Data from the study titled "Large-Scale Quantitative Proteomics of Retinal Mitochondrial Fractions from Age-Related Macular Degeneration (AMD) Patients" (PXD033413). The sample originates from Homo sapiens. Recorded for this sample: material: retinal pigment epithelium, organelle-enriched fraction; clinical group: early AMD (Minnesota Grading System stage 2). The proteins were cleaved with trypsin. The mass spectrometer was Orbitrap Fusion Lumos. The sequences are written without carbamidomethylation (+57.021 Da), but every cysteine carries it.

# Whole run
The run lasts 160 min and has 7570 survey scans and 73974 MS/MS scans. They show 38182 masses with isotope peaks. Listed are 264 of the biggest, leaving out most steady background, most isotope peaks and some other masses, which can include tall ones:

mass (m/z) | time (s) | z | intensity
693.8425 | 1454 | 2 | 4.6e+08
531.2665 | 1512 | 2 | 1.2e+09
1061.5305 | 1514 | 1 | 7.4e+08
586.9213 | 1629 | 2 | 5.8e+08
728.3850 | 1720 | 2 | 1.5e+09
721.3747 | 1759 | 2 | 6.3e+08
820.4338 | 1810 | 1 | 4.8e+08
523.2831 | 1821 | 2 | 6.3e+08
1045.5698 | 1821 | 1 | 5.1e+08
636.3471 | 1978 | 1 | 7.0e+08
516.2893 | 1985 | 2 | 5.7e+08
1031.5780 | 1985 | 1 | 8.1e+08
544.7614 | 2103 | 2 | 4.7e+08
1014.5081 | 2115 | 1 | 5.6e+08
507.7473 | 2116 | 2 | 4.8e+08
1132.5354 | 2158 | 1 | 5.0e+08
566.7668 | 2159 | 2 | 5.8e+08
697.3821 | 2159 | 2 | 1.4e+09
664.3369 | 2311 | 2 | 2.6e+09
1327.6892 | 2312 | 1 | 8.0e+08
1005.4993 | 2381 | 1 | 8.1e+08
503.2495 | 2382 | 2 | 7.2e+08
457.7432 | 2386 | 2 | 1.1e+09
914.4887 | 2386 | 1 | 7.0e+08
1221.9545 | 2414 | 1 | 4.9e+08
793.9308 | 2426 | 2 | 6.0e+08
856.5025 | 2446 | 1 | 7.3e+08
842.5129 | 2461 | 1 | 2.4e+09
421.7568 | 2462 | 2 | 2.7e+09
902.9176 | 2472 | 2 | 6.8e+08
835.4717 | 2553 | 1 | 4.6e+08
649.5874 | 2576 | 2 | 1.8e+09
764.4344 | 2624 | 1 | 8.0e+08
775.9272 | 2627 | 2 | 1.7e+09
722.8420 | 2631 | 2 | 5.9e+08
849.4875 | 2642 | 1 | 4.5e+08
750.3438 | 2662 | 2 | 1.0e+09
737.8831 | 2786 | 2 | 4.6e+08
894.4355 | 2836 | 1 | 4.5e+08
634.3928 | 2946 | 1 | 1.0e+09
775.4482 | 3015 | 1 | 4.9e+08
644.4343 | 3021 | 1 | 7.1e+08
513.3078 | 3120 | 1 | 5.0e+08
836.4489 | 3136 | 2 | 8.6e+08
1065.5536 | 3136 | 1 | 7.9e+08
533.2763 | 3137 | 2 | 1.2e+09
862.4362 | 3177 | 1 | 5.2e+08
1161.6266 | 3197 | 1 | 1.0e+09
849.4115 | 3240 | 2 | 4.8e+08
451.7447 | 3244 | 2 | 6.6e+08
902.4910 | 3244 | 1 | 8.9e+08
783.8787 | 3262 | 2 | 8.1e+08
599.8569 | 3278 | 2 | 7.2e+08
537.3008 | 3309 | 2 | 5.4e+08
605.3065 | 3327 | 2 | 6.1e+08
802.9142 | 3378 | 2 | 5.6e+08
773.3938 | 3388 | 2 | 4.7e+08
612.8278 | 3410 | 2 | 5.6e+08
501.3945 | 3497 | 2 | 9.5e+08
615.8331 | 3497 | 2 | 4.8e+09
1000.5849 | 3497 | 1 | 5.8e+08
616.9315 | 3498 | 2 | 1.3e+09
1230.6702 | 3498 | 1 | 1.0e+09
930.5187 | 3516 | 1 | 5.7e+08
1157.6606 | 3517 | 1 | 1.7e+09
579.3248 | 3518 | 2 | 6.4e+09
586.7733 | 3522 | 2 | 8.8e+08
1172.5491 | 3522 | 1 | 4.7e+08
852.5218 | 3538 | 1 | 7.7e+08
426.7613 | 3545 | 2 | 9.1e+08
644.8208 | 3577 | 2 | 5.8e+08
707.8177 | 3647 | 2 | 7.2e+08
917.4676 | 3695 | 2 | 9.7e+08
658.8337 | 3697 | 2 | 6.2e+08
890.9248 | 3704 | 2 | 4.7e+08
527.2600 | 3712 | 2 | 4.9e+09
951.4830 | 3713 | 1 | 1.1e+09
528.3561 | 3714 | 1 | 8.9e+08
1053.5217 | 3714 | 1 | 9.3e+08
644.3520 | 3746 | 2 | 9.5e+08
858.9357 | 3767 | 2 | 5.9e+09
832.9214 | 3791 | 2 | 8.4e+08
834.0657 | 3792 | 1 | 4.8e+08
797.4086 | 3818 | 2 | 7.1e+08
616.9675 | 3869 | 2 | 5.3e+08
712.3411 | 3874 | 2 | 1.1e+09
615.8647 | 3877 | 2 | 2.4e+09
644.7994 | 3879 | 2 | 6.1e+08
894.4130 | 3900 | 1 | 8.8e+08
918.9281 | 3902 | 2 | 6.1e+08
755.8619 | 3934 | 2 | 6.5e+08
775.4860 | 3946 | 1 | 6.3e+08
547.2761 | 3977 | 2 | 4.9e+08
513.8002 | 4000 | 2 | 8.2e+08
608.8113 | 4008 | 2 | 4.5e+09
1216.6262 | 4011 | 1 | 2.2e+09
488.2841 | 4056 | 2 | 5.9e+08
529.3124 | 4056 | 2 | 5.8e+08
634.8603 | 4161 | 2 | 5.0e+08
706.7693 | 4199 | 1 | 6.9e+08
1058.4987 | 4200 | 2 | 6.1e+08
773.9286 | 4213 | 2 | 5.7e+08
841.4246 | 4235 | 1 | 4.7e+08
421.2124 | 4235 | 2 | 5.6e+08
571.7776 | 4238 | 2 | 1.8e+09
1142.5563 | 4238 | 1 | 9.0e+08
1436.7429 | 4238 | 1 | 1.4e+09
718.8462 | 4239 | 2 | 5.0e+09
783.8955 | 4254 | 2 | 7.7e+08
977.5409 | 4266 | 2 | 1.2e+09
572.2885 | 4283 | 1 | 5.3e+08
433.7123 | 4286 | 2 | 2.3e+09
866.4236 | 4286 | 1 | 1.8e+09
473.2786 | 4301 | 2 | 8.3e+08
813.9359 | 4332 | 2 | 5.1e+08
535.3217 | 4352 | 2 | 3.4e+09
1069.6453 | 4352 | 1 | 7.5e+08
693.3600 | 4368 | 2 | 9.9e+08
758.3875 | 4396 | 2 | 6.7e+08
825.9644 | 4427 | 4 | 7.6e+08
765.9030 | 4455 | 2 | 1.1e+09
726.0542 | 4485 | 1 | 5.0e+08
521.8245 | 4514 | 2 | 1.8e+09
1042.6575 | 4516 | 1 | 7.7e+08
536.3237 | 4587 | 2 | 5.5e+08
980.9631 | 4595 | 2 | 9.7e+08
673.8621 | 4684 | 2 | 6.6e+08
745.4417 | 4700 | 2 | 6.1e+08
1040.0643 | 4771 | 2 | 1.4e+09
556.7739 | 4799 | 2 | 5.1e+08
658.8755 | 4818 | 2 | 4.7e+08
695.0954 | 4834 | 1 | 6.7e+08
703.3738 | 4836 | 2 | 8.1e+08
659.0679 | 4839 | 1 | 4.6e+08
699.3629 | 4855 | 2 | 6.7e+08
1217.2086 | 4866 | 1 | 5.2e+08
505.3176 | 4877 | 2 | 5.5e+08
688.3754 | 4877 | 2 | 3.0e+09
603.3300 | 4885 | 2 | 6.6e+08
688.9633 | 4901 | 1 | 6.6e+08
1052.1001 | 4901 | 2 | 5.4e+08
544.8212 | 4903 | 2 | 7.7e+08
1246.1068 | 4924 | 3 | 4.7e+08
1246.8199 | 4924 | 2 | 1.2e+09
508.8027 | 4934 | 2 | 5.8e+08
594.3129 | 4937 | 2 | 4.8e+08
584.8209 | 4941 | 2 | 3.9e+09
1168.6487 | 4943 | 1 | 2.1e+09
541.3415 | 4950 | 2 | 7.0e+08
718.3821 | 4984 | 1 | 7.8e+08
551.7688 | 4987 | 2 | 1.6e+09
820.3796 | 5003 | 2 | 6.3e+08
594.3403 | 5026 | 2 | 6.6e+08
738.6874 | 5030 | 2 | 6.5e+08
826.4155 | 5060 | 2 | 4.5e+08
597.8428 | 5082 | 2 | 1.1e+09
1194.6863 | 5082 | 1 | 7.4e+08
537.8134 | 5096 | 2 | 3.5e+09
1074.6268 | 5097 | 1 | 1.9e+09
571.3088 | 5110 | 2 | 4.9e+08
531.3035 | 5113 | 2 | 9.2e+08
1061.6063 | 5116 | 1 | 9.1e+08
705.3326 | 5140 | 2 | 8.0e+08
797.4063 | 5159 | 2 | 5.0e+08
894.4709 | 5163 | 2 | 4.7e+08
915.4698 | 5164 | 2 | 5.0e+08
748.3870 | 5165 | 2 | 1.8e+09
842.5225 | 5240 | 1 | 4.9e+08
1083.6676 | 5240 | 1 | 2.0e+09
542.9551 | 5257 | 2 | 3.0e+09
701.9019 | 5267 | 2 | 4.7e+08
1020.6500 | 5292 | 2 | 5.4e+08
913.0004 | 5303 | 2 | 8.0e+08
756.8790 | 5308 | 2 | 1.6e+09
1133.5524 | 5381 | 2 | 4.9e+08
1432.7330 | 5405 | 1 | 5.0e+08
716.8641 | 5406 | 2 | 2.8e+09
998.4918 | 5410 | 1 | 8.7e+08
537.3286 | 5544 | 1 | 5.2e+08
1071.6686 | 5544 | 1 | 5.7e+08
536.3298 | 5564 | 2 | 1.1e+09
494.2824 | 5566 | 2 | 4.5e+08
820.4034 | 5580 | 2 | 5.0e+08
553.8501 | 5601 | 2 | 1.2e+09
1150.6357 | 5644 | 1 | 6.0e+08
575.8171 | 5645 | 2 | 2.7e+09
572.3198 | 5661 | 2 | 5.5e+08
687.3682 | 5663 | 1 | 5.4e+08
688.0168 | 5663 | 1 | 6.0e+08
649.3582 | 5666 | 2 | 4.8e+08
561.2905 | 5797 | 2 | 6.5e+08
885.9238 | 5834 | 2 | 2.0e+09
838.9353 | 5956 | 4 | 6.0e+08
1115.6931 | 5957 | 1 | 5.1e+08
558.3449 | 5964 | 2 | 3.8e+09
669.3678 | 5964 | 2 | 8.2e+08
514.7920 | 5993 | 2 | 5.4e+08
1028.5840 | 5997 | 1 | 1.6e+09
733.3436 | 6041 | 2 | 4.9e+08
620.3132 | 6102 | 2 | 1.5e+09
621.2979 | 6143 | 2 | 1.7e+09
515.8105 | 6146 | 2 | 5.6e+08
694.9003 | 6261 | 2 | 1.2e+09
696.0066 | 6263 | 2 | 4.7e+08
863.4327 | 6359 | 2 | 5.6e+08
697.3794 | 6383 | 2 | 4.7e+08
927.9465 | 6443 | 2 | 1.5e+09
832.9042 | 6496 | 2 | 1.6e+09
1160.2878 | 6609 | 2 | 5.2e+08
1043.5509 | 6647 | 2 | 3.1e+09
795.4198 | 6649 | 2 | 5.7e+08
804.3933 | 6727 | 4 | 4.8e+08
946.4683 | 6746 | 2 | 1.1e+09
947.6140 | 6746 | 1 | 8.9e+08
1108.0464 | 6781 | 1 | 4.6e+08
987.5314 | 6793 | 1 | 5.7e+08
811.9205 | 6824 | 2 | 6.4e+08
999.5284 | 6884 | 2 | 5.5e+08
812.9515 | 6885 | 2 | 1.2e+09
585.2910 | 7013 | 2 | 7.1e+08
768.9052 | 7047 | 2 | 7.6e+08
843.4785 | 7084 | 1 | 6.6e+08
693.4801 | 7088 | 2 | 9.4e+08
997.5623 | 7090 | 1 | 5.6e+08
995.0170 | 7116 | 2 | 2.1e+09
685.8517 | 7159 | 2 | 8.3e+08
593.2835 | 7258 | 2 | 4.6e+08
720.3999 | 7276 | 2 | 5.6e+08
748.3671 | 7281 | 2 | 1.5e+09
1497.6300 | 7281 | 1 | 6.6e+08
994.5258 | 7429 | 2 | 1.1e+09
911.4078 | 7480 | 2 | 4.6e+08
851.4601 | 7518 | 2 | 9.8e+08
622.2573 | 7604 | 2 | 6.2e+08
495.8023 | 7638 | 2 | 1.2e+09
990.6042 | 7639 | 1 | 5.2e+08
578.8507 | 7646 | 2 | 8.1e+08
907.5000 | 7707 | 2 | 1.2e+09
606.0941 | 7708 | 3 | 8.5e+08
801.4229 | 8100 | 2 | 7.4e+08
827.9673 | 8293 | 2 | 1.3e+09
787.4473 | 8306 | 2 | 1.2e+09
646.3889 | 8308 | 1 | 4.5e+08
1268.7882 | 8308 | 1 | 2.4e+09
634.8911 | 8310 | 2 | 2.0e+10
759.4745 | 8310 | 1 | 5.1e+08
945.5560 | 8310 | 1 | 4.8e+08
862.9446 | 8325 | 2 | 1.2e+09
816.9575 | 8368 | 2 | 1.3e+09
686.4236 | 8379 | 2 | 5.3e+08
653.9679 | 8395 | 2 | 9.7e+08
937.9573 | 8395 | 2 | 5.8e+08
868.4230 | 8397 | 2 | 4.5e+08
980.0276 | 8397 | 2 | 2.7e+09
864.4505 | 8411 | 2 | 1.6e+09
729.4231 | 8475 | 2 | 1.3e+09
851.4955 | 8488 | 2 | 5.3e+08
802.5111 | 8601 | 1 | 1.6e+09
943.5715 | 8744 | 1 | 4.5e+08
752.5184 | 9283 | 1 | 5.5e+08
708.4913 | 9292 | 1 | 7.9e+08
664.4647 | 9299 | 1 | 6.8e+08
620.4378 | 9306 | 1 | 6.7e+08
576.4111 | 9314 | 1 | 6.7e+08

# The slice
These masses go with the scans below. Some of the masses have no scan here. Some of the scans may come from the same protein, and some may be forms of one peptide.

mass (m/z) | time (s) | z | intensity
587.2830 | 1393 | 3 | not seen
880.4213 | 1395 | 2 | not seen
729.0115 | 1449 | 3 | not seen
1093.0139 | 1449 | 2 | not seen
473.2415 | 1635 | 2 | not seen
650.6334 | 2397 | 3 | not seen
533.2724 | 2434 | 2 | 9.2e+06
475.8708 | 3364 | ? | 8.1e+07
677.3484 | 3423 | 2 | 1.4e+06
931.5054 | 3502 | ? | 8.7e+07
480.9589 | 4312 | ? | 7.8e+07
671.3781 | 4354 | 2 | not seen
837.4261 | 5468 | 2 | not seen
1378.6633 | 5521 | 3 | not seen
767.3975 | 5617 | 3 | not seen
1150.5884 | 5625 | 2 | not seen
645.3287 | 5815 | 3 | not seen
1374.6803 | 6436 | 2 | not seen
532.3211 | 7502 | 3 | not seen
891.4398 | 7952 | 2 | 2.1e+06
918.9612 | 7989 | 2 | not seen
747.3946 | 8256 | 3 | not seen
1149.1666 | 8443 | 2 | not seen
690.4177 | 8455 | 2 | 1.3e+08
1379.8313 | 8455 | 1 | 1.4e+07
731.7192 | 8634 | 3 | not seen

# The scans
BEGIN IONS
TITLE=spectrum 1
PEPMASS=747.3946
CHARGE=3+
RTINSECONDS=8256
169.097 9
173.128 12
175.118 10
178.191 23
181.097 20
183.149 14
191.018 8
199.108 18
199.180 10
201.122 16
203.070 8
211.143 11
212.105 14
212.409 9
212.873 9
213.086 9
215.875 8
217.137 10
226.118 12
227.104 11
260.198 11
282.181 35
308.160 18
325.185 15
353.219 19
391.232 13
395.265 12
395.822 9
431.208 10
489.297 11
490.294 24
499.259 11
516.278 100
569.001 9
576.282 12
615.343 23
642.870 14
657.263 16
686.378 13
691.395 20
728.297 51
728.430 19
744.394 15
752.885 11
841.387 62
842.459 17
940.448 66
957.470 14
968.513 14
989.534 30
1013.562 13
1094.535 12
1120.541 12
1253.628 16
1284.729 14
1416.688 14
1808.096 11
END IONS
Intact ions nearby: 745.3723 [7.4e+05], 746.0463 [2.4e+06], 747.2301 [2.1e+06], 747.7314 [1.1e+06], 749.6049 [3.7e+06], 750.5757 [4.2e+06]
Ion assignments:
| m/z | ion |
|---|---|
| 516.278 | y5 |
| 615.343 | y6 |
| 728.430 | y7 |
| 842.459 | y8 |
| 989.534 | y9 |
| 657.263 | b6 |
| 728.297 | b7 |
| 841.387 | b8 |
| 940.448 | b9 |
| 968.513 | b18++ |
| 201.122 | y2-NH3 |
| 499.259 | y5-NH3 |
| 691.395 | y13-H2O++ |
| 1120.541 | b11-H2O |
| 181.097 | internal PT-H2O |
| 199.108 | internal PT |
| 212.105 | internal PN |
Potential peptides:
1) FDHGAEAIVPTLFNLVPNSAK, very strong
Protein: CLIP-associating protein 2 (CLASP2, O75122)

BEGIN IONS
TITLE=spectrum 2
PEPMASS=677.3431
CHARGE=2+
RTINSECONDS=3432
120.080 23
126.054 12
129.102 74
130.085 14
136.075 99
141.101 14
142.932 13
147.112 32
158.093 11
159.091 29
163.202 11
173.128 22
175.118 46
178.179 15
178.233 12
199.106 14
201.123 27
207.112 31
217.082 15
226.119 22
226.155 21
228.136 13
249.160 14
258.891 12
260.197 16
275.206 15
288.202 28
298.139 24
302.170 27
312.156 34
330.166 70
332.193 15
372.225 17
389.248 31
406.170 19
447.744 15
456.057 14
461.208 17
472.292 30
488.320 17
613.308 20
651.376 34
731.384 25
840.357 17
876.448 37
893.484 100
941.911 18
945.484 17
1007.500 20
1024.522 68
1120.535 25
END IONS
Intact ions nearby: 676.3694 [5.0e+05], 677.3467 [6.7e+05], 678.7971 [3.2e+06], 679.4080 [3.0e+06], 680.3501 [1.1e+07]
Ion assignments:
| m/z | ion |
|---|---|
| 147.112 | y1 |
| 275.206 | y2 |
| 389.248 | y3 |
| 488.320 | y4 |
| 651.376 | y5 |
| 893.484 | y7 |
| 1024.522 | y8 |
| 217.082 | b2 |
| 330.166 | b3 |
| 461.208 | b4 |
| 129.102 | y1-H2O |
| 130.085 | y1-NH3 |
| 372.225 | y3-NH3 |
| 876.448 | y7-NH3 |
| 1007.500 | y8-NH3 |
| 312.156 | b3-H2O |
| 302.170 | a3 |
| 173.128 | internal SL-CO |
| 201.123 | internal SL |
| 406.170 | internal NQY |
| 136.075 | imm(Y) |
Potential peptides:
1) [+27.9949]-TSLMNQYVNKK, moderate
2) TS[+27.9949]LMNQYVNKK, very weak
The site of the modification is ambiguous.
Protein: Ras-related protein Rab-7a (RAB7A, P51149)

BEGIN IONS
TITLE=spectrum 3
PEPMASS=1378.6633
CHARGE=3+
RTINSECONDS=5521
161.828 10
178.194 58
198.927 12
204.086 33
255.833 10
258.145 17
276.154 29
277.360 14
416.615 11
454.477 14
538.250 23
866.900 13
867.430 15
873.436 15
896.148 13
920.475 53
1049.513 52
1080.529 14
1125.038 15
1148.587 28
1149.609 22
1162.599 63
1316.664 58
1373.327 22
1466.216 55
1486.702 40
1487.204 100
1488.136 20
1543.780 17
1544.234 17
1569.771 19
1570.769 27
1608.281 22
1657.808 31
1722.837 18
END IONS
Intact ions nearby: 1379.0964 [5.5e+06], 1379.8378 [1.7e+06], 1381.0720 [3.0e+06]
Ion assignments:
| m/z | ion |
|---|---|
| 276.154 | y2 |
| 538.250 | y4 |
| 1148.587 | y10 |
| 1316.664 | y12 |
| 1486.702 | y28++ |
| 920.475 | b8 |
| 1049.513 | b9 |
| 1162.599 | b10 |
| 258.145 | y2-H2O |
| 1487.204 | y28++ M+1 |
Potential peptides:
1) LSAEYEKVELPSEEQVSGSQGPSEEKPAPLATEVFDEK, weak
Protein: A-kinase anchor protein 12 (AKAP12, Q02952), if the peptide is right

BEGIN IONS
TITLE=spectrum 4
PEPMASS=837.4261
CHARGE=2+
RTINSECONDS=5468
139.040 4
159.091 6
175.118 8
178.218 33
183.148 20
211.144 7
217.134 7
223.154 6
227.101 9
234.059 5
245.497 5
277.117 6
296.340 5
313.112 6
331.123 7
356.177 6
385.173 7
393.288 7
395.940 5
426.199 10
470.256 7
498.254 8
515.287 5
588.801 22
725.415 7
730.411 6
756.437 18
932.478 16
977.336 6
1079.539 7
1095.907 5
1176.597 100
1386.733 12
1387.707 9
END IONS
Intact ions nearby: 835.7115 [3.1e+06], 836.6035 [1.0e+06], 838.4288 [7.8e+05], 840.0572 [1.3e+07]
Ion assignments:
| m/z | ion |
|---|---|
| 175.118 | y1 |
| 730.411 | y6 |
| 932.478 | y8 |
| 1079.539 | y9 |
| 1176.597 | y10 |
| 588.801 | y10++ |
| 1386.733 | y12 |
| 385.173 | b4 |
| 498.254 | b5 |
| 470.256 | a5 |
| 183.148 | internal PI-CO |
| 211.144 | internal PI |
| 227.101 | internal EP |
Potential peptides:
1) ASEPIPFSDLQQVSR, very strong
Protein: Ragulator complex protein LAMTOR1 (LAMTOR1, Q6IAA8)

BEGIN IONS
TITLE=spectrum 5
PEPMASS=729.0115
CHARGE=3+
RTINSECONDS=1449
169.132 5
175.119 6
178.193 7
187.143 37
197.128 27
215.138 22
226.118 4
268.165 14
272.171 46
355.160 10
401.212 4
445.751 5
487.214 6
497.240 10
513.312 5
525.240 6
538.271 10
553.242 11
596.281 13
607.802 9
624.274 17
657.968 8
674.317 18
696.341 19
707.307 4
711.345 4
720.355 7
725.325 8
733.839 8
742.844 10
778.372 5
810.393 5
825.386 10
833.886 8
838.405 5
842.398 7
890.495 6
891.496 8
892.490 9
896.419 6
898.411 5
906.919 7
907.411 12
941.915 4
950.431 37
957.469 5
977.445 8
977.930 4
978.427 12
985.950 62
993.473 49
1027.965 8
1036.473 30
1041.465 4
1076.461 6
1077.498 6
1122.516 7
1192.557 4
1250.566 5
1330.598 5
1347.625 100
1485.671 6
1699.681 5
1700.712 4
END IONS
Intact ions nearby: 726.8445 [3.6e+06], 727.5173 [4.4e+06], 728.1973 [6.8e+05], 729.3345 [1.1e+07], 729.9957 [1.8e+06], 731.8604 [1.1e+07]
Ion assignments:
| m/z | ion |
|---|---|
| 175.119 | y1 |
| 272.171 | y2 |
| 401.212 | y3 |
| 538.271 | y4 |
| 696.341 | y6 |
| 825.386 | y7 |
| 896.419 | y8 |
| 993.473 | y9 |
| 497.240 | y9++ |
| 1122.516 | y10 |
| 1250.566 | y11 |
| 1347.625 | y12 |
| 674.317 | y12++ |
| 742.844 | y13++ |
| 778.372 | y14++ |
| 842.398 | y15++ |
| 906.919 | y16++ |
| 950.431 | y17++ |
| 985.950 | y18++ |
| 1036.473 | y19++ |
| 215.138 | b2 |
| 838.405 | b8 |
| 1192.557 | b11 |
| 553.242 | y10-NH3++ |
| 1330.598 | y12-NH3 |
| 733.839 | y13-H2O++ |
| 833.886 | y15-NH3++ |
| 941.915 | y17-NH3++ |
| 977.445 | y18-NH3++ |
| 1027.965 | y19-NH3++ |
| 197.128 | b2-H2O |
| 268.165 | b3-H2O |
| 187.143 | a2 |
| 226.118 | internal PQ |
| 355.160 | internal PQE |
Potential peptides:
1) LTASEQAHPQEPAESAHEPR, very strong
Protein: A-kinase anchor protein 12 (AKAP12, Q02952)

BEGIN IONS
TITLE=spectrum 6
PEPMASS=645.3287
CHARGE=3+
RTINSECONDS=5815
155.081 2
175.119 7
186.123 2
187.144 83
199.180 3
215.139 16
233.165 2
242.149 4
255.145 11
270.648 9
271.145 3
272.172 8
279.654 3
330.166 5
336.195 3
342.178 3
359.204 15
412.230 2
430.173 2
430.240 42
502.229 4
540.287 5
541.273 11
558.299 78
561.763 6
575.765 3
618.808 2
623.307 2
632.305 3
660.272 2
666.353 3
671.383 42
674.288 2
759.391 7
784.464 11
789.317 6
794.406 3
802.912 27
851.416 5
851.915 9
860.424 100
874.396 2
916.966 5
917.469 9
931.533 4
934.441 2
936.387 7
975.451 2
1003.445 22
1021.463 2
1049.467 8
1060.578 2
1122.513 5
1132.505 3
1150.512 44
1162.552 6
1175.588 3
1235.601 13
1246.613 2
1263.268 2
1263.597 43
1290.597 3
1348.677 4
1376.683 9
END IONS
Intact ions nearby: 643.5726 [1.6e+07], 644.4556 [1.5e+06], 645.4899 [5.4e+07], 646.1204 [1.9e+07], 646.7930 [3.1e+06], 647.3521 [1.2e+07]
Ion assignments:
| m/z | ion |
|---|---|
| 175.119 | y1 |
| 272.172 | y2 |
| 359.204 | y3 |
| 430.240 | y4 |
| 558.299 | y5 |
| 279.654 | y5++ |
| 671.383 | y6 |
| 336.195 | y6++ |
| 784.464 | y7 |
| 931.533 | y8 |
| 1060.578 | y9 |
| 666.353 | y11++ |
| 802.912 | y13++ |
| 860.424 | y14++ |
| 916.966 | y15++ |
| 215.139 | b2 |
| 330.166 | b3 |
| 874.396 | b7 |
| 1003.445 | b8 |
| 502.229 | b8++ |
| 1150.512 | b9 |
| 575.765 | b9++ |
| 1263.597 | b10 |
| 632.305 | b10++ |
| 1376.683 | b11 |
| 255.145 | y2-NH3 |
| 342.178 | y3-NH3 |
| 412.230 | y4-H2O |
| 540.287 | y5-H2O |
| 541.273 | y5-NH3 |
| 270.648 | y5-H2O++ |
| 794.406 | y13-NH3++ |
| 851.416 | y14-H2O++ |
| 851.915 | y14-NH3++ |
| 1132.505 | b9-H2O |
| 187.144 | a2 |
| 975.451 | a8 |
| 1122.513 | a9 |
| 1235.601 | a10 |
| 242.149 | internal IQ |
| 917.469 | y15++ M+1 |
Potential peptides:
1) TLDSWRDEFLIQASPR, very strong
Protein: Ras-related protein Rab-7a (RAB7A, P51149)

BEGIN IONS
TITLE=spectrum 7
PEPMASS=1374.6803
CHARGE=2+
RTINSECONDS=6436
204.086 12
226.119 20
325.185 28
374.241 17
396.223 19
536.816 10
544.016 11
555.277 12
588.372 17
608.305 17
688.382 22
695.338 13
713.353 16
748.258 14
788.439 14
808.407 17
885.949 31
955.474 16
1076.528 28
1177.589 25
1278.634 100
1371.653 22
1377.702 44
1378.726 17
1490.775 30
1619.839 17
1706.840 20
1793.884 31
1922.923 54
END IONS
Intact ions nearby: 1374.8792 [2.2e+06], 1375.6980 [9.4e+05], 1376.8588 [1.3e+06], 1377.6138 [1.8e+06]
Ion assignments:
| m/z | ion |
|---|---|
| 374.241 | y4 |
| 588.372 | y6 |
| 788.439 | y8 |
| 1076.528 | y10 |
| 1177.589 | y11 |
| 1278.634 | y12 |
| 1377.702 | y13 |
| 1490.775 | y14 |
| 1619.839 | y15 |
| 1706.840 | y16 |
| 1793.884 | y17 |
| 1922.923 | y18 |
| 396.223 | b4 |
| 713.353 | b7 |
| 955.474 | b9 |
| 1371.653 | b13 |
| 608.305 | b6-H2O |
| 695.338 | b7-H2O |
| 808.407 | b8-H2O |
| 226.119 | internal PQ |
| 325.185 | internal PQV |
| 555.277 | internal PQVTE |
Potential peptides:
1) APQVTESIESSELVTTCQAETLAGVK, very strong
Protein: A-kinase anchor protein 12 (AKAP12, Q02952)

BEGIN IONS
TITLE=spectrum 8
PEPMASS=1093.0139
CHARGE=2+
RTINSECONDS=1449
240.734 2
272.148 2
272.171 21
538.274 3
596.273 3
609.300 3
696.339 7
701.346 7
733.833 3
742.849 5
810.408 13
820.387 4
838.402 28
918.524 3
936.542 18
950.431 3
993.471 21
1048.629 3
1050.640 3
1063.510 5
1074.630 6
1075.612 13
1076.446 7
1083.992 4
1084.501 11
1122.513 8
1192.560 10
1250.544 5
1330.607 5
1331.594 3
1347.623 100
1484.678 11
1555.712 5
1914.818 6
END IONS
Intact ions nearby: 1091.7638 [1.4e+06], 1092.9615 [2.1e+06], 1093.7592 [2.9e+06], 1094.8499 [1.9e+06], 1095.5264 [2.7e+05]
The same neutral mass as scan 5, at another charge and at about the same time. Recurring here: scan 5's y2, y4, y6, y9, y10, y12, y13++ and y17++.
Ion assignments:
| m/z | ion |
|---|---|
| 272.171 | y2 |
| 538.274 | y4 |
| 609.300 | y5 |
| 696.339 | y6 |
| 993.471 | y9 |
| 1122.513 | y10 |
| 1347.623 | y12 |
| 1484.678 | y13 |
| 742.849 | y13++ |
| 1555.712 | y14 |
| 950.431 | y17++ |
| 701.346 | b7 |
| 838.402 | b8 |
| 1063.510 | b10 |
| 1192.560 | b11 |
| 1330.607 | y12-NH3 |
| 733.833 | y13-H2O++ |
| 820.387 | b8-H2O |
| 810.408 | a8 |
| 1083.992 | parent-H2O++ |
| 1084.501 | parent-NH3++ |
Potential peptides:
1) LTASEQAHPQEPAESAHEPR, very strong
Protein: A-kinase anchor protein 12 (AKAP12, Q02952)

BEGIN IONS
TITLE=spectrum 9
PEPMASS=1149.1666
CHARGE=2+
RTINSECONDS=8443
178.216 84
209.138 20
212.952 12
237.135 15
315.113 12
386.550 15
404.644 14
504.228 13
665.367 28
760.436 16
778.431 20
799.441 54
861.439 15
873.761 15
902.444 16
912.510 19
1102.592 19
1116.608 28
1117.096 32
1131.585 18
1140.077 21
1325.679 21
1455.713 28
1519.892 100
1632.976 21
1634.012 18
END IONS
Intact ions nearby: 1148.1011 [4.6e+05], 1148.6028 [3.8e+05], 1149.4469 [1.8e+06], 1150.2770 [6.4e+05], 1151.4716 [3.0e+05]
Ion assignments:
| m/z | ion |
|---|---|
| 799.441 | y8 |
| 912.510 | y9 |
| 1519.892 | y15 |
| 1632.976 | y16 |
| 237.135 | b2 |
| 665.367 | b6 |
| 778.431 | b7 |
| 760.436 | b7-H2O |
| 209.138 | a2 |
Potential peptides:
1) HVSILDLPGNILIIPQATLGGR, weak
Protein: D-aminoacyl-tRNA deacylase 2 (DTD2, Q96FN9), if the peptide is right

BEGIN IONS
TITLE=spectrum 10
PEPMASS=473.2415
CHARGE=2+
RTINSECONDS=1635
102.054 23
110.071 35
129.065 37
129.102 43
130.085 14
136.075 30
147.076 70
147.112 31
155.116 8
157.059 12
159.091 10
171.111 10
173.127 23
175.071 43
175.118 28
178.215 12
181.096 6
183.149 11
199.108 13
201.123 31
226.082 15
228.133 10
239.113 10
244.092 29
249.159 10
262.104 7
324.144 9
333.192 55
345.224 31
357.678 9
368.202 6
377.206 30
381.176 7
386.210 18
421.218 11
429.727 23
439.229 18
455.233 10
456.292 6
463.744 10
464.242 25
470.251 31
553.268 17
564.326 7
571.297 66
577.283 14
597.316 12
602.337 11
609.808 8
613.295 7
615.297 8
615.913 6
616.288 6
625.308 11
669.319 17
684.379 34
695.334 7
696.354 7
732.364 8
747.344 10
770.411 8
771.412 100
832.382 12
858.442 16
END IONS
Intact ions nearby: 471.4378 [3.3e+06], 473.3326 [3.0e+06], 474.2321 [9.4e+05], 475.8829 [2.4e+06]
Ion assignments:
| m/z | ion |
|---|---|
| 147.112 | y1 |
| 333.192 | y2 |
| 470.251 | y3 |
| 571.297 | y4 |
| 684.379 | y5 |
| 771.412 | y6 |
| 386.210 | y6++ |
| 858.442 | y7 |
| 429.727 | y7++ |
| 175.071 | b2 |
| 262.104 | b3 |
| 613.295 | b6 |
| 129.102 | y1-H2O |
| 130.085 | y1-NH3 |
| 377.206 | y6-H2O++ |
| 421.218 | y7-NH3++ |
| 157.059 | b2-H2O |
| 244.092 | b3-H2O |
| 147.076 | a2 |
| 464.242 | parent-H2O++ |
| 173.127 | internal SL-CO |
| 201.123 | internal SL |
| 239.113 | internal TH |
| 324.144 | internal HW |
| 439.229 | internal SLTH |
| 110.071 | imm(H) |
| 159.091 | imm(W) |
Potential peptides:
1) SSSLTHWK, very strong
Protein: Ragulator complex protein LAMTOR1 (LAMTOR1, Q6IAA8)

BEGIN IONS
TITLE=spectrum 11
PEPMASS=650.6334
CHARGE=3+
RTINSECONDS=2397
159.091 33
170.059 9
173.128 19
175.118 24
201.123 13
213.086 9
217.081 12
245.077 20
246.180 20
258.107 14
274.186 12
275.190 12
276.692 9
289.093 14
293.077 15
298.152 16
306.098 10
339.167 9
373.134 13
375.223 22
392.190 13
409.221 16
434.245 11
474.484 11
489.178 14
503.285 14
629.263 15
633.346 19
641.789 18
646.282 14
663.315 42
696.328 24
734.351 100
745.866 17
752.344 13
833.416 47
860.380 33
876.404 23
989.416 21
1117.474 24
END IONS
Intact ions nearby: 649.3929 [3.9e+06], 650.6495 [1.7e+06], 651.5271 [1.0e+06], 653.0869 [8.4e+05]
Ion assignments:
| m/z | ion |
|---|---|
| 246.180 | y2 |
| 375.223 | y3 |
| 503.285 | y4 |
| 663.315 | y5 |
| 734.351 | y6 |
| 833.416 | y7 |
| 646.282 | b5 |
| 860.380 | b7 |
| 989.416 | b8 |
| 1117.474 | b9 |
| 298.152 | b2-NH3 |
| 629.263 | b5-NH3 |
| 217.081 | internal DE-CO |
| 245.077 | internal DE |
| 258.107 | internal EQ |
| 373.134 | internal DEQ |
| 489.178 | internal ACQE |
| 159.091 | imm(W) |
Potential peptides:
1) WKSDEVDEQVACQEVK, very strong
Protein: A-kinase anchor protein 12 (AKAP12, Q02952)

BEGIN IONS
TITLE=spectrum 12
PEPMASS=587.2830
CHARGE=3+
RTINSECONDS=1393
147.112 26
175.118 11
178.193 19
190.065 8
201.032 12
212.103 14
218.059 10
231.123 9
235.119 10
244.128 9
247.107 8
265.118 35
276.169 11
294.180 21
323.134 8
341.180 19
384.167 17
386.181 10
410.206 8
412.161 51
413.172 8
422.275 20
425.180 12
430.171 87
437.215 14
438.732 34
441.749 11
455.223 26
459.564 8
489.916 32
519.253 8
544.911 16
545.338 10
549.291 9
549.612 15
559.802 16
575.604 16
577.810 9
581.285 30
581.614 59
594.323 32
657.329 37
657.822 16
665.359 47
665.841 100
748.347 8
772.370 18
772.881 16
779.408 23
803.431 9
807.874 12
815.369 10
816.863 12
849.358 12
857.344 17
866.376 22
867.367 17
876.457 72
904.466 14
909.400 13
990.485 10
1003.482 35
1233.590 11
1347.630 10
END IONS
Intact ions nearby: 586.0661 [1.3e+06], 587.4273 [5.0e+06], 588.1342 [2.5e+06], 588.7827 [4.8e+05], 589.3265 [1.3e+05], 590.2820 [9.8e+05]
Ion assignments:
| m/z | ion |
|---|---|
| 147.112 | y1 |
| 294.180 | y2 |
| 422.275 | y3 |
| 594.323 | y5 |
| 665.359 | y6 |
| 779.408 | y7 |
| 876.457 | y8 |
| 438.732 | y8++ |
| 990.485 | y9 |
| 559.802 | y10++ |
| 665.841 | y12++ |
| 489.916 | y13+++ |
| 430.171 | b3 |
| 276.169 | y2-H2O |
| 657.329 | y12-NH3++ |
| 412.161 | b3-H2O |
| 866.376 | b7-H2O |
| 867.367 | b7-NH3 |
| 265.118 | a2 |
| 581.285 | parent-H2O+++ |
| 581.614 | parent-NH3+++ |
| 212.103 | internal NP |
| 235.119 | internal HP |
| 244.128 | internal DK |
| 341.180 | internal PDK |
| 455.223 | internal PDKN |
Potential peptides:
1) EYHPDKNPNAGDKFK, very strong
Protein: DnaJ homolog subfamily A member 2 (DNAJA2, O60884)

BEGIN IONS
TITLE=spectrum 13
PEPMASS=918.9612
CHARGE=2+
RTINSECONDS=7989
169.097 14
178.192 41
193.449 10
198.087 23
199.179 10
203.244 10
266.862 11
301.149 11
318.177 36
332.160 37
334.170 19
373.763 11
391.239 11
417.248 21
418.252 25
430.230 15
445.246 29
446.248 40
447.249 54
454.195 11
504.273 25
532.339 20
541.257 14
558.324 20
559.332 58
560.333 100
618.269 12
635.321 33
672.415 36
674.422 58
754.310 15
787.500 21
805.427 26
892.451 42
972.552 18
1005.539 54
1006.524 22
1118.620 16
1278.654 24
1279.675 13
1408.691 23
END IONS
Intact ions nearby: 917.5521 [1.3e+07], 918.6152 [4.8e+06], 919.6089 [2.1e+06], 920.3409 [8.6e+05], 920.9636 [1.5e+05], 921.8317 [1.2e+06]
Ion assignments:
| m/z | ion |
|---|---|
| 318.177 | y3 |
| 417.248 | y4 |
| 504.273 | y5 |
| 635.321 | y6 |
| 805.427 | y8 |
| 892.451 | y9 |
| 1005.539 | y10 |
| 1118.620 | y11 |
| 1278.654 | y12 |
| 430.230 | b5 |
| 301.149 | y3-NH3 |
| 198.087 | b3-H2O |
| 541.257 | b6-H2O |
Potential peptides:
1) GTGLTECILSGIMSVNGK, very strong
Protein: Rab GDP dissociation inhibitor beta (GDI2, P50395) (or a close relative)

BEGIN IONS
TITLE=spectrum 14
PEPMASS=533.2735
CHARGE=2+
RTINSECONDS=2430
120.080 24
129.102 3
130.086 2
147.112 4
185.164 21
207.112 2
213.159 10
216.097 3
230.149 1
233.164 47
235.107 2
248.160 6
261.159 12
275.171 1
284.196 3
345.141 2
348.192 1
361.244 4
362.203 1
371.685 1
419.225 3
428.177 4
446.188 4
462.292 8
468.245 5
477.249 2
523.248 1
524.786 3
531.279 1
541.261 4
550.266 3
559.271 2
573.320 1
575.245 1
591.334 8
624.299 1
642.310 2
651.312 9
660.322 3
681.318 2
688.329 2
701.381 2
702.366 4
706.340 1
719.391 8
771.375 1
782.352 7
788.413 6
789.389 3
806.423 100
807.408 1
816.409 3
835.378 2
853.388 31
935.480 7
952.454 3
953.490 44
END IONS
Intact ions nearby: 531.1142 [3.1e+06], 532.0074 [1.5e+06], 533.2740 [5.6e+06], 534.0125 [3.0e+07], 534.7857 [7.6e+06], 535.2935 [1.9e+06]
Ion assignments:
| m/z | ion |
|---|---|
| 147.112 | y1 |
| 275.171 | y3 |
| 362.203 | y4 |
| 419.225 | y5 |
| 550.266 | y6 |
| 651.312 | y7 |
| 782.352 | y8 |
| 853.388 | y9 |
| 952.454 | y10 |
| 213.159 | b2 |
| 284.196 | b3 |
| 129.102 | y1-H2O |
| 130.086 | y1-NH3 |
| 835.378 | y9-H2O |
| 185.164 | a2 |
| 216.097 | internal SGA |
Potential peptides:
1) LVAMTMGSGAK, very strong
Protein: Transmembrane protein 98 (TMEM98, Q9Y2Y6)
Probably co-isolated: IFSQETLTK (2+, m/z 533.79): y2 248.160, b2 261.159, b3 348.192, y3 361.244, y4 462.292, y5 591.334, b6 706.340, y6 719.391, y7 806.423, y8 953.490

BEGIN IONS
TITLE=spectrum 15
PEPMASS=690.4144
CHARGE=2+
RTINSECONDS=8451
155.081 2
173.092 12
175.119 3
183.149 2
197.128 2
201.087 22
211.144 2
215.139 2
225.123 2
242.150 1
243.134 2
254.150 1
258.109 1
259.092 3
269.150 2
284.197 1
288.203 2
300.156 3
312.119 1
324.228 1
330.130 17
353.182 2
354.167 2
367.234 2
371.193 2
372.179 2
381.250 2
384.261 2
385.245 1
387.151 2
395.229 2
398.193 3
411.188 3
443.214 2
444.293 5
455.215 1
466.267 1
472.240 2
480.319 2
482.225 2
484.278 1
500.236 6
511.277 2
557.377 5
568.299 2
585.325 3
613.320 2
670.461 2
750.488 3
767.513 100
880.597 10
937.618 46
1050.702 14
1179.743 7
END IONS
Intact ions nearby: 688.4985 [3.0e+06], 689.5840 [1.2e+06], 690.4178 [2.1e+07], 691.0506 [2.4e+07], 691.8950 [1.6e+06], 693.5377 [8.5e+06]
Ion assignments:
| m/z | ion |
|---|---|
| 175.119 | y1 |
| 288.203 | y2 |
| 444.293 | y4 |
| 557.377 | y5 |
| 670.461 | y6 |
| 767.513 | y7 |
| 384.261 | y7++ |
| 880.597 | y8 |
| 937.618 | y9 |
| 1050.702 | y10 |
| 1179.743 | y11 |
| 201.087 | b2 |
| 330.130 | b3 |
| 443.214 | b4 |
| 500.236 | b5 |
| 613.320 | b6 |
| 750.488 | y7-NH3 |
| 312.119 | b3-H2O |
| 482.225 | b5-H2O |
| 173.092 | a2 |
| 472.240 | a5 |
| 585.325 | a6 |
| 183.149 | internal LP-CO |
| 211.144 | internal LP |
| 215.139 | internal EL-CO |
| 225.123 | internal EL-H2O |
| 243.134 | internal EL |
| 259.092 | internal EE |
| 284.197 | internal LGL |
| 300.156 | internal ELG |
| 324.228 | internal LPI |
| 354.167 | internal EEL-H2O |
| 372.179 | internal EEL |
| 381.250 | internal LGLP |
| 480.319 | internal PILGV |
Potential peptides:
1) AEELGLPILGVLR, very strong
Protein: 3-ketoacyl-CoA thiolase, peroxisomal (ACAA1, P09110)

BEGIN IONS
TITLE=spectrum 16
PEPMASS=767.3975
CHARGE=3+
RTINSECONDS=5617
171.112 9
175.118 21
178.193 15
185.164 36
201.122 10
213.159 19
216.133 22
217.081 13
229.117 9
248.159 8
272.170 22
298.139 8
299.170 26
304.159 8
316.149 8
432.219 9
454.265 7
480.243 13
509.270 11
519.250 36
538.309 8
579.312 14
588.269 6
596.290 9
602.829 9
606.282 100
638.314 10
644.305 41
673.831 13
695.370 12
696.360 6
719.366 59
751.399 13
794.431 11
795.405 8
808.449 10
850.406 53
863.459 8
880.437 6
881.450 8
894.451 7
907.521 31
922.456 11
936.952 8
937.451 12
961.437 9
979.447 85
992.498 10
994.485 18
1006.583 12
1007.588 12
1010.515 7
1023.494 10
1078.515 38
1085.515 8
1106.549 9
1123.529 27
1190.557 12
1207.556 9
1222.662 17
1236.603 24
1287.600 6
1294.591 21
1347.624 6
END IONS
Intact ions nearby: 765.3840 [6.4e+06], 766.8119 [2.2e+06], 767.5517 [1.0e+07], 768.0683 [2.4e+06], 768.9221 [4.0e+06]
Ion assignments:
| m/z | ion |
|---|---|
| 175.118 | y1 |
| 304.159 | y2 |
| 432.219 | y3 |
| 519.250 | y4 |
| 606.282 | y5 |
| 719.366 | y6 |
| 850.406 | y7 |
| 979.447 | y8 |
| 1078.515 | y9 |
| 1207.556 | y10 |
| 1294.591 | y11 |
| 936.952 | y17++ |
| 213.159 | b2 |
| 808.449 | b8 |
| 907.521 | b9 |
| 454.265 | b9++ |
| 1006.583 | b10 |
| 1222.662 | b12 |
| 588.269 | y5-H2O |
| 961.437 | y8-H2O |
| 538.309 | b11-H2O++ |
| 602.829 | b12-H2O++ |
| 185.164 | a2 |
| 201.122 | internal LS |
| 216.133 | internal SK |
| 217.081 | internal SE |
| 229.117 | internal EV |
| 298.139 | internal VSE-H2O |
| 316.149 | internal VSE |
| 480.243 | internal PPEGV |
| 579.312 | internal PPEGVV |
| 937.451 | y17++ M+1 |
| 1007.588 | b10 M+1 |
Potential peptides:
1) VLSKPPEGVVSEVEMLSSQER, very strong
Protein: A-kinase anchor protein 12 (AKAP12, Q02952)

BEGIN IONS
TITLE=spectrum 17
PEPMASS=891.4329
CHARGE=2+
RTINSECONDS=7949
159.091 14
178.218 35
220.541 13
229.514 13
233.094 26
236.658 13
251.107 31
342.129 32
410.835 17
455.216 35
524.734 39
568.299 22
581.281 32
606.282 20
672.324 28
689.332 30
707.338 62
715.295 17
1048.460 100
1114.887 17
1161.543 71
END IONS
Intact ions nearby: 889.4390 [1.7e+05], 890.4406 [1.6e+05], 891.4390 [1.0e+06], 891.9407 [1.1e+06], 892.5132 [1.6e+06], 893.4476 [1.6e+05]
Ion assignments:
| m/z | ion |
|---|---|
| 251.107 | y2 |
| 707.338 | b7 |
| 1048.460 | b10 |
| 524.734 | b10++ |
| 1161.543 | b11 |
| 581.281 | b11++ |
| 233.094 | y2-H2O |
| 689.332 | b7-H2O |
| 672.324 | b13-H2O++ |
| 342.129 | internal PDE |
| 455.216 | internal PDEL |
| 568.299 | internal PDELL |
Potential peptides:
1) GGFKDTTPDELLSAVMT, strong
Protein: 3-ketoacyl-CoA thiolase, peroxisomal (ACAA1, P09110)

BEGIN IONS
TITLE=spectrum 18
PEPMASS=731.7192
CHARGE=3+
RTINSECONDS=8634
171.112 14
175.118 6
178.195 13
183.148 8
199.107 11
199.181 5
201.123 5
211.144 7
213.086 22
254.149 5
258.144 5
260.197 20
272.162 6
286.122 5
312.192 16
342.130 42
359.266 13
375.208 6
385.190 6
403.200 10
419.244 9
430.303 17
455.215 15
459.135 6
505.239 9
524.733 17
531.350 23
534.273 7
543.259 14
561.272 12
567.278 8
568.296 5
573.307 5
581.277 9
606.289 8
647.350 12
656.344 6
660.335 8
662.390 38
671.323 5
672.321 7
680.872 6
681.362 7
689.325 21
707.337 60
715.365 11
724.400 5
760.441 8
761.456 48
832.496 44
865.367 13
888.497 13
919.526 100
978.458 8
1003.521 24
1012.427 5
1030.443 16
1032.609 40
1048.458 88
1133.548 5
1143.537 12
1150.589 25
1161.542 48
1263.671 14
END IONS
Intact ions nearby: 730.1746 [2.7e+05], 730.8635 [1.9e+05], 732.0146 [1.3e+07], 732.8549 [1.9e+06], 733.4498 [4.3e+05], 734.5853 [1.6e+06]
Compared with scan 17, this peptide measures about 411.28 Da heavier. Recurring here: that scan's b7, b10, b10++, b11 and b11++. Shifted by that mass: that scan's y2 to 662.390 (y6 here).
Ion assignments:
| m/z | ion |
|---|---|
| 260.197 | y2 |
| 359.266 | y3 |
| 430.303 | y4 |
| 531.350 | y5 |
| 662.390 | y6 |
| 761.456 | y7 |
| 832.496 | y8 |
| 919.526 | y9 |
| 1032.609 | y10 |
| 505.239 | b5 |
| 606.289 | b6 |
| 707.337 | b7 |
| 1048.458 | b10 |
| 524.733 | b10++ |
| 1161.542 | b11 |
| 581.277 | b11++ |
| 689.325 | b7-H2O |
| 1030.443 | b10-H2O |
| 1143.537 | b11-H2O |
| 672.321 | b13-H2O++ |
| 1133.548 | a11 |
| 171.112 | internal AV |
| 199.107 | internal TP |
| 201.123 | internal LS |
| 213.086 | internal PD |
| 254.149 | internal LSA-H2O |
| 258.144 | internal SAV |
| 272.162 | internal LSA |
| 342.130 | internal PDE |
| 403.200 | internal AVMT |
| 455.215 | internal PDEL |
| 568.296 | internal PDELL |
Potential peptides:
1) GGFKDTTPDELLSAVMTAVLK, very strong
Protein: 3-ketoacyl-CoA thiolase, peroxisomal (ACAA1, P09110)

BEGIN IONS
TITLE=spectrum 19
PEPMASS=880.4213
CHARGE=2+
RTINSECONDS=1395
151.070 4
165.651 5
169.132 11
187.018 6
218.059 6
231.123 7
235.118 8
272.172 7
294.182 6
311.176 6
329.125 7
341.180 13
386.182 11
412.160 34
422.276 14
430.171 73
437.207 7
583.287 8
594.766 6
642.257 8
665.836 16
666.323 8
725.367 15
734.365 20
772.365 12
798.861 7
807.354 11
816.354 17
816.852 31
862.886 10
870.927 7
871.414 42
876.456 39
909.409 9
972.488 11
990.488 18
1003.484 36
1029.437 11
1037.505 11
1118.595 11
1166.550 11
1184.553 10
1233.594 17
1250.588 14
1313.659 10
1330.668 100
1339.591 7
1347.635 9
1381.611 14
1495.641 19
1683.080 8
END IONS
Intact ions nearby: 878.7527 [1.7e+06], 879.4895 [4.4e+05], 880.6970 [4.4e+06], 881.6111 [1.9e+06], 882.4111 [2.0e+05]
The same neutral mass as scan 12, in a different charge state and at about the same time. The peaks in common include that scan's b3, y2, y3, y8, y9 and y12++.
Ion assignments:
| m/z | ion |
|---|---|
| 294.182 | y2 |
| 422.276 | y3 |
| 876.456 | y8 |
| 990.488 | y9 |
| 1118.595 | y10 |
| 1330.668 | y12 |
| 665.836 | y12++ |
| 734.365 | y13++ |
| 430.171 | b3 |
| 642.257 | b5 |
| 972.488 | y9-H2O |
| 1313.659 | y12-NH3 |
| 725.367 | y13-H2O++ |
| 412.160 | b3-H2O |
| 798.861 | b14-NH3++ |
| 871.414 | parent-H2O++ |
| 235.118 | internal HP |
| 341.180 | internal PDK |
| 583.287 | internal PNAGDK |
| 666.323 | internal PDKNPN |
Potential peptides:
1) EYHPDKNPNAGDKFK, very strong
Protein: DnaJ homolog subfamily A member 2 (DNAJA2, O60884)

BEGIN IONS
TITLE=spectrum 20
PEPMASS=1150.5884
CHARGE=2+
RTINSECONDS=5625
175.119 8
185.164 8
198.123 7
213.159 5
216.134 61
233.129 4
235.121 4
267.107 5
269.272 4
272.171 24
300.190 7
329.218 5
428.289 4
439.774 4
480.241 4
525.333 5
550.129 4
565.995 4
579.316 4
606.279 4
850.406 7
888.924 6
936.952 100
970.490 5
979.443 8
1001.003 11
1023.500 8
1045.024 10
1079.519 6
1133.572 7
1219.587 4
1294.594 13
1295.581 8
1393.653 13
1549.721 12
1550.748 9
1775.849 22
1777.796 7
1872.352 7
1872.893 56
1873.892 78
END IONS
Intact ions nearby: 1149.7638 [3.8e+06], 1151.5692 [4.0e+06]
The same neutral mass as scan 16, at another charge and at about the same time. Recurring here: scan 16's b2, y1, y5, y7, y8, y11 and y17++.
Ion assignments:
| m/z | ion |
|---|---|
| 175.119 | y1 |
| 606.279 | y5 |
| 850.406 | y7 |
| 979.443 | y8 |
| 1294.594 | y11 |
| 1393.653 | y12 |
| 1775.849 | y16 |
| 1872.893 | y17 |
| 936.952 | y17++ |
| 1001.003 | y18++ |
| 213.159 | b2 |
| 300.190 | b3 |
| 428.289 | b4 |
| 525.333 | b5 |
| 185.164 | a2 |
| 198.123 | internal SK-H2O |
| 216.134 | internal SK |
| 329.218 | internal LSK |
| 480.241 | internal PPEGV |
| 579.316 | internal PPEGVV |
| 1873.892 | y17 M+1 |
Potential peptides:
1) VLSKPPEGVVSEVEMLSSQER, very strong
Protein: A-kinase anchor protein 12 (AKAP12, Q02952)

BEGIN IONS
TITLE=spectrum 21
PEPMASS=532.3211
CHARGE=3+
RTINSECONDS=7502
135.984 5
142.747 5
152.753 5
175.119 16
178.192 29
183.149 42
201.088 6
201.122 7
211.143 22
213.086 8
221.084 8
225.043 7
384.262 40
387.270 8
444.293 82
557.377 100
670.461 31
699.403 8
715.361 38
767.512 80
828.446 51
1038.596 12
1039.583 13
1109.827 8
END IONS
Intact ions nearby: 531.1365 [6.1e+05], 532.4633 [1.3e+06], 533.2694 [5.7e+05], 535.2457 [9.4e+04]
Compared with scan 15, the neutral mass is about 215.13 Da heavier. Recurring here: that scan's y1, y4, y5, y6, y7 and y7++. Shifted by that mass: scan 15's b5 to 715.361 (b7 here), b6 to 828.446 (b8 here).
Ion assignments:
| m/z | ion |
|---|---|
| 175.119 | y1 |
| 387.270 | y3 |
| 444.293 | y4 |
| 557.377 | y5 |
| 670.461 | y6 |
| 767.512 | y7 |
| 384.262 | y7++ |
| 715.361 | b7 |
| 828.446 | b8 |
| 1038.596 | b10 |
| 183.149 | internal LP-CO |
| 201.088 | internal AE |
| 211.143 | internal LP |
Potential peptides:
1) SKAEELGLPILGVLR, very strong
Protein: 3-ketoacyl-CoA thiolase, peroxisomal (ACAA1, P09110)

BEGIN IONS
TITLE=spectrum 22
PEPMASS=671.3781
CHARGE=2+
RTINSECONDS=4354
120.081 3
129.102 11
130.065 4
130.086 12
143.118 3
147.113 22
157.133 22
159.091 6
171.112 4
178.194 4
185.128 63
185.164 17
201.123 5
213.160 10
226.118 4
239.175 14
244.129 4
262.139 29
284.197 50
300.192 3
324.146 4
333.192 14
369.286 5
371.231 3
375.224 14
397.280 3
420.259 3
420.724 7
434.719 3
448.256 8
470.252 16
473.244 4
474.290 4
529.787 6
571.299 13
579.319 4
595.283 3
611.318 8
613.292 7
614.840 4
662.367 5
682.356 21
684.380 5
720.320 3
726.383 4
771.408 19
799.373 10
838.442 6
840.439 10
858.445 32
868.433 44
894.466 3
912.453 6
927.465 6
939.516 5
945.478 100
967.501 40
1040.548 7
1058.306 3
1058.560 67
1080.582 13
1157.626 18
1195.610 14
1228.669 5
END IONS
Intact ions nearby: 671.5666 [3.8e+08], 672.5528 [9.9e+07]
Relative to scan 10, the neutral mass is about 396.27 Da heavier. Recurring here: that scan's y1, y2, y3, y4, y5, y6 and y7.
Ion assignments:
| m/z | ion |
|---|---|
| 147.113 | y1 |
| 333.192 | y2 |
| 470.252 | y3 |
| 571.299 | y4 |
| 684.380 | y5 |
| 771.408 | y6 |
| 858.445 | y7 |
| 945.478 | y8 |
| 473.244 | y8++ |
| 1058.560 | y9 |
| 529.787 | y9++ |
| 1157.626 | y10 |
| 579.319 | y10++ |
| 1228.669 | y11 |
| 614.840 | y11++ |
| 185.128 | b2 |
| 284.197 | b3 |
| 397.280 | b4 |
| 129.102 | y1-H2O |
| 130.086 | y1-NH3 |
| 840.439 | y7-H2O |
| 420.724 | y7-H2O++ |
| 927.465 | y8-H2O |
| 1040.548 | y9-H2O |
| 157.133 | a2 |
| 369.286 | a4 |
| 662.367 | parent-H2O++ |
| 143.118 | internal AV-CO |
| 171.112 | internal AV |
| 185.164 | internal VL-CO |
| 201.123 | internal LS |
| 213.160 | internal VL |
| 300.192 | internal VLS |
| 324.146 | internal HW |
| 371.231 | internal AVLS |
| 159.091 | imm(W) |
Potential peptides:
1) LAVLSSSLTHWK, very strong
Protein: Ragulator complex protein LAMTOR1 (LAMTOR1, Q6IAA8)

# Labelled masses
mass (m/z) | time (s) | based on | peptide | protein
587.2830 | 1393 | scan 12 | EYHPDKNPNAGDKFK | DNAJA2
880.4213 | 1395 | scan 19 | EYHPDKNPNAGDKFK | DNAJA2
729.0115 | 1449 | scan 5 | LTASEQAHPQEPAESAHEPR | AKAP12
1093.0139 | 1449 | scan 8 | LTASEQAHPQEPAESAHEPR | AKAP12
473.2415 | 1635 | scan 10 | SSSLTHWK | LAMTOR1
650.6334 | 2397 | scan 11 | WKSDEVDEQVACQEVK | AKAP12
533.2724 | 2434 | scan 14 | LVAMTMGSGAK | TMEM98
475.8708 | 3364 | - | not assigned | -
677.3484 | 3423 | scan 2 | [+27.9949]-TSLMNQYVNKK (site uncertain) | RAB7A
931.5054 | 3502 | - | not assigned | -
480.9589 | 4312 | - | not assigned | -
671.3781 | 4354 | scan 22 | LAVLSSSLTHWK | LAMTOR1
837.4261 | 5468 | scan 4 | ASEPIPFSDLQQVSR | LAMTOR1
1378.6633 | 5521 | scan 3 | LSAEYEKVELPSEEQVSGSQGPSEEKPAPLATEVFDEK (uncertain) | AKAP12, if the peptide is right
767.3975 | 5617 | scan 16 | VLSKPPEGVVSEVEMLSSQER | AKAP12
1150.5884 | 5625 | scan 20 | VLSKPPEGVVSEVEMLSSQER | AKAP12
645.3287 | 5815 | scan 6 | TLDSWRDEFLIQASPR | RAB7A
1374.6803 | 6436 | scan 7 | APQVTESIESSELVTTCQAETLAGVK | AKAP12
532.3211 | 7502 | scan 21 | SKAEELGLPILGVLR | ACAA1
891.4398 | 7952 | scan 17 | GGFKDTTPDELLSAVMT | ACAA1
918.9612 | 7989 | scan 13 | GTGLTECILSGIMSVNGK | GDI2 (or a close relative)
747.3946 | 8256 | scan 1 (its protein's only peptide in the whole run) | FDHGAEAIVPTLFNLVPNSAK | CLASP2 (rests on one peptide)
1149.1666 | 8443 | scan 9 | HVSILDLPGNILIIPQATLGGR (uncertain) | DTD2, if the peptide is right
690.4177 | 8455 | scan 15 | AEELGLPILGVLR | ACAA1
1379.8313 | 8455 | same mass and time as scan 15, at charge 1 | AEELGLPILGVLR | ACAA1
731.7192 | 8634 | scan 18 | GGFKDTTPDELLSAVMTAVLK | ACAA1

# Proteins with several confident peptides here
- Scans 2 and 6: 2 peptides of Ras-related protein Rab-7a (RAB7A, P51149). These scans cover residues 22-32 and 98-113 of its 207 residues.
- Scans 4, 10 and 22: 3 peptides of Ragulator complex protein LAMTOR1 (LAMTOR1, Q6IAA8). These scans cover residues 92-103 and 120-134 of its 161 residues.
- Scans 5, 7, 8, 11, 16 and 20: 4 peptides of A-kinase anchor protein 12 (AKAP12, Q02952). These scans cover residues 350-369, 488-508, 1123-1148 and 1510-1525 of its 1782 residues. Scan 3 may belong here too.
- Scans 15, 17, 18 and 21: 4 peptides of 3-ketoacyl-CoA thiolase, peroxisomal (ACAA1, P09110). These scans cover residues 54-74 and 291-305 of its 424 residues.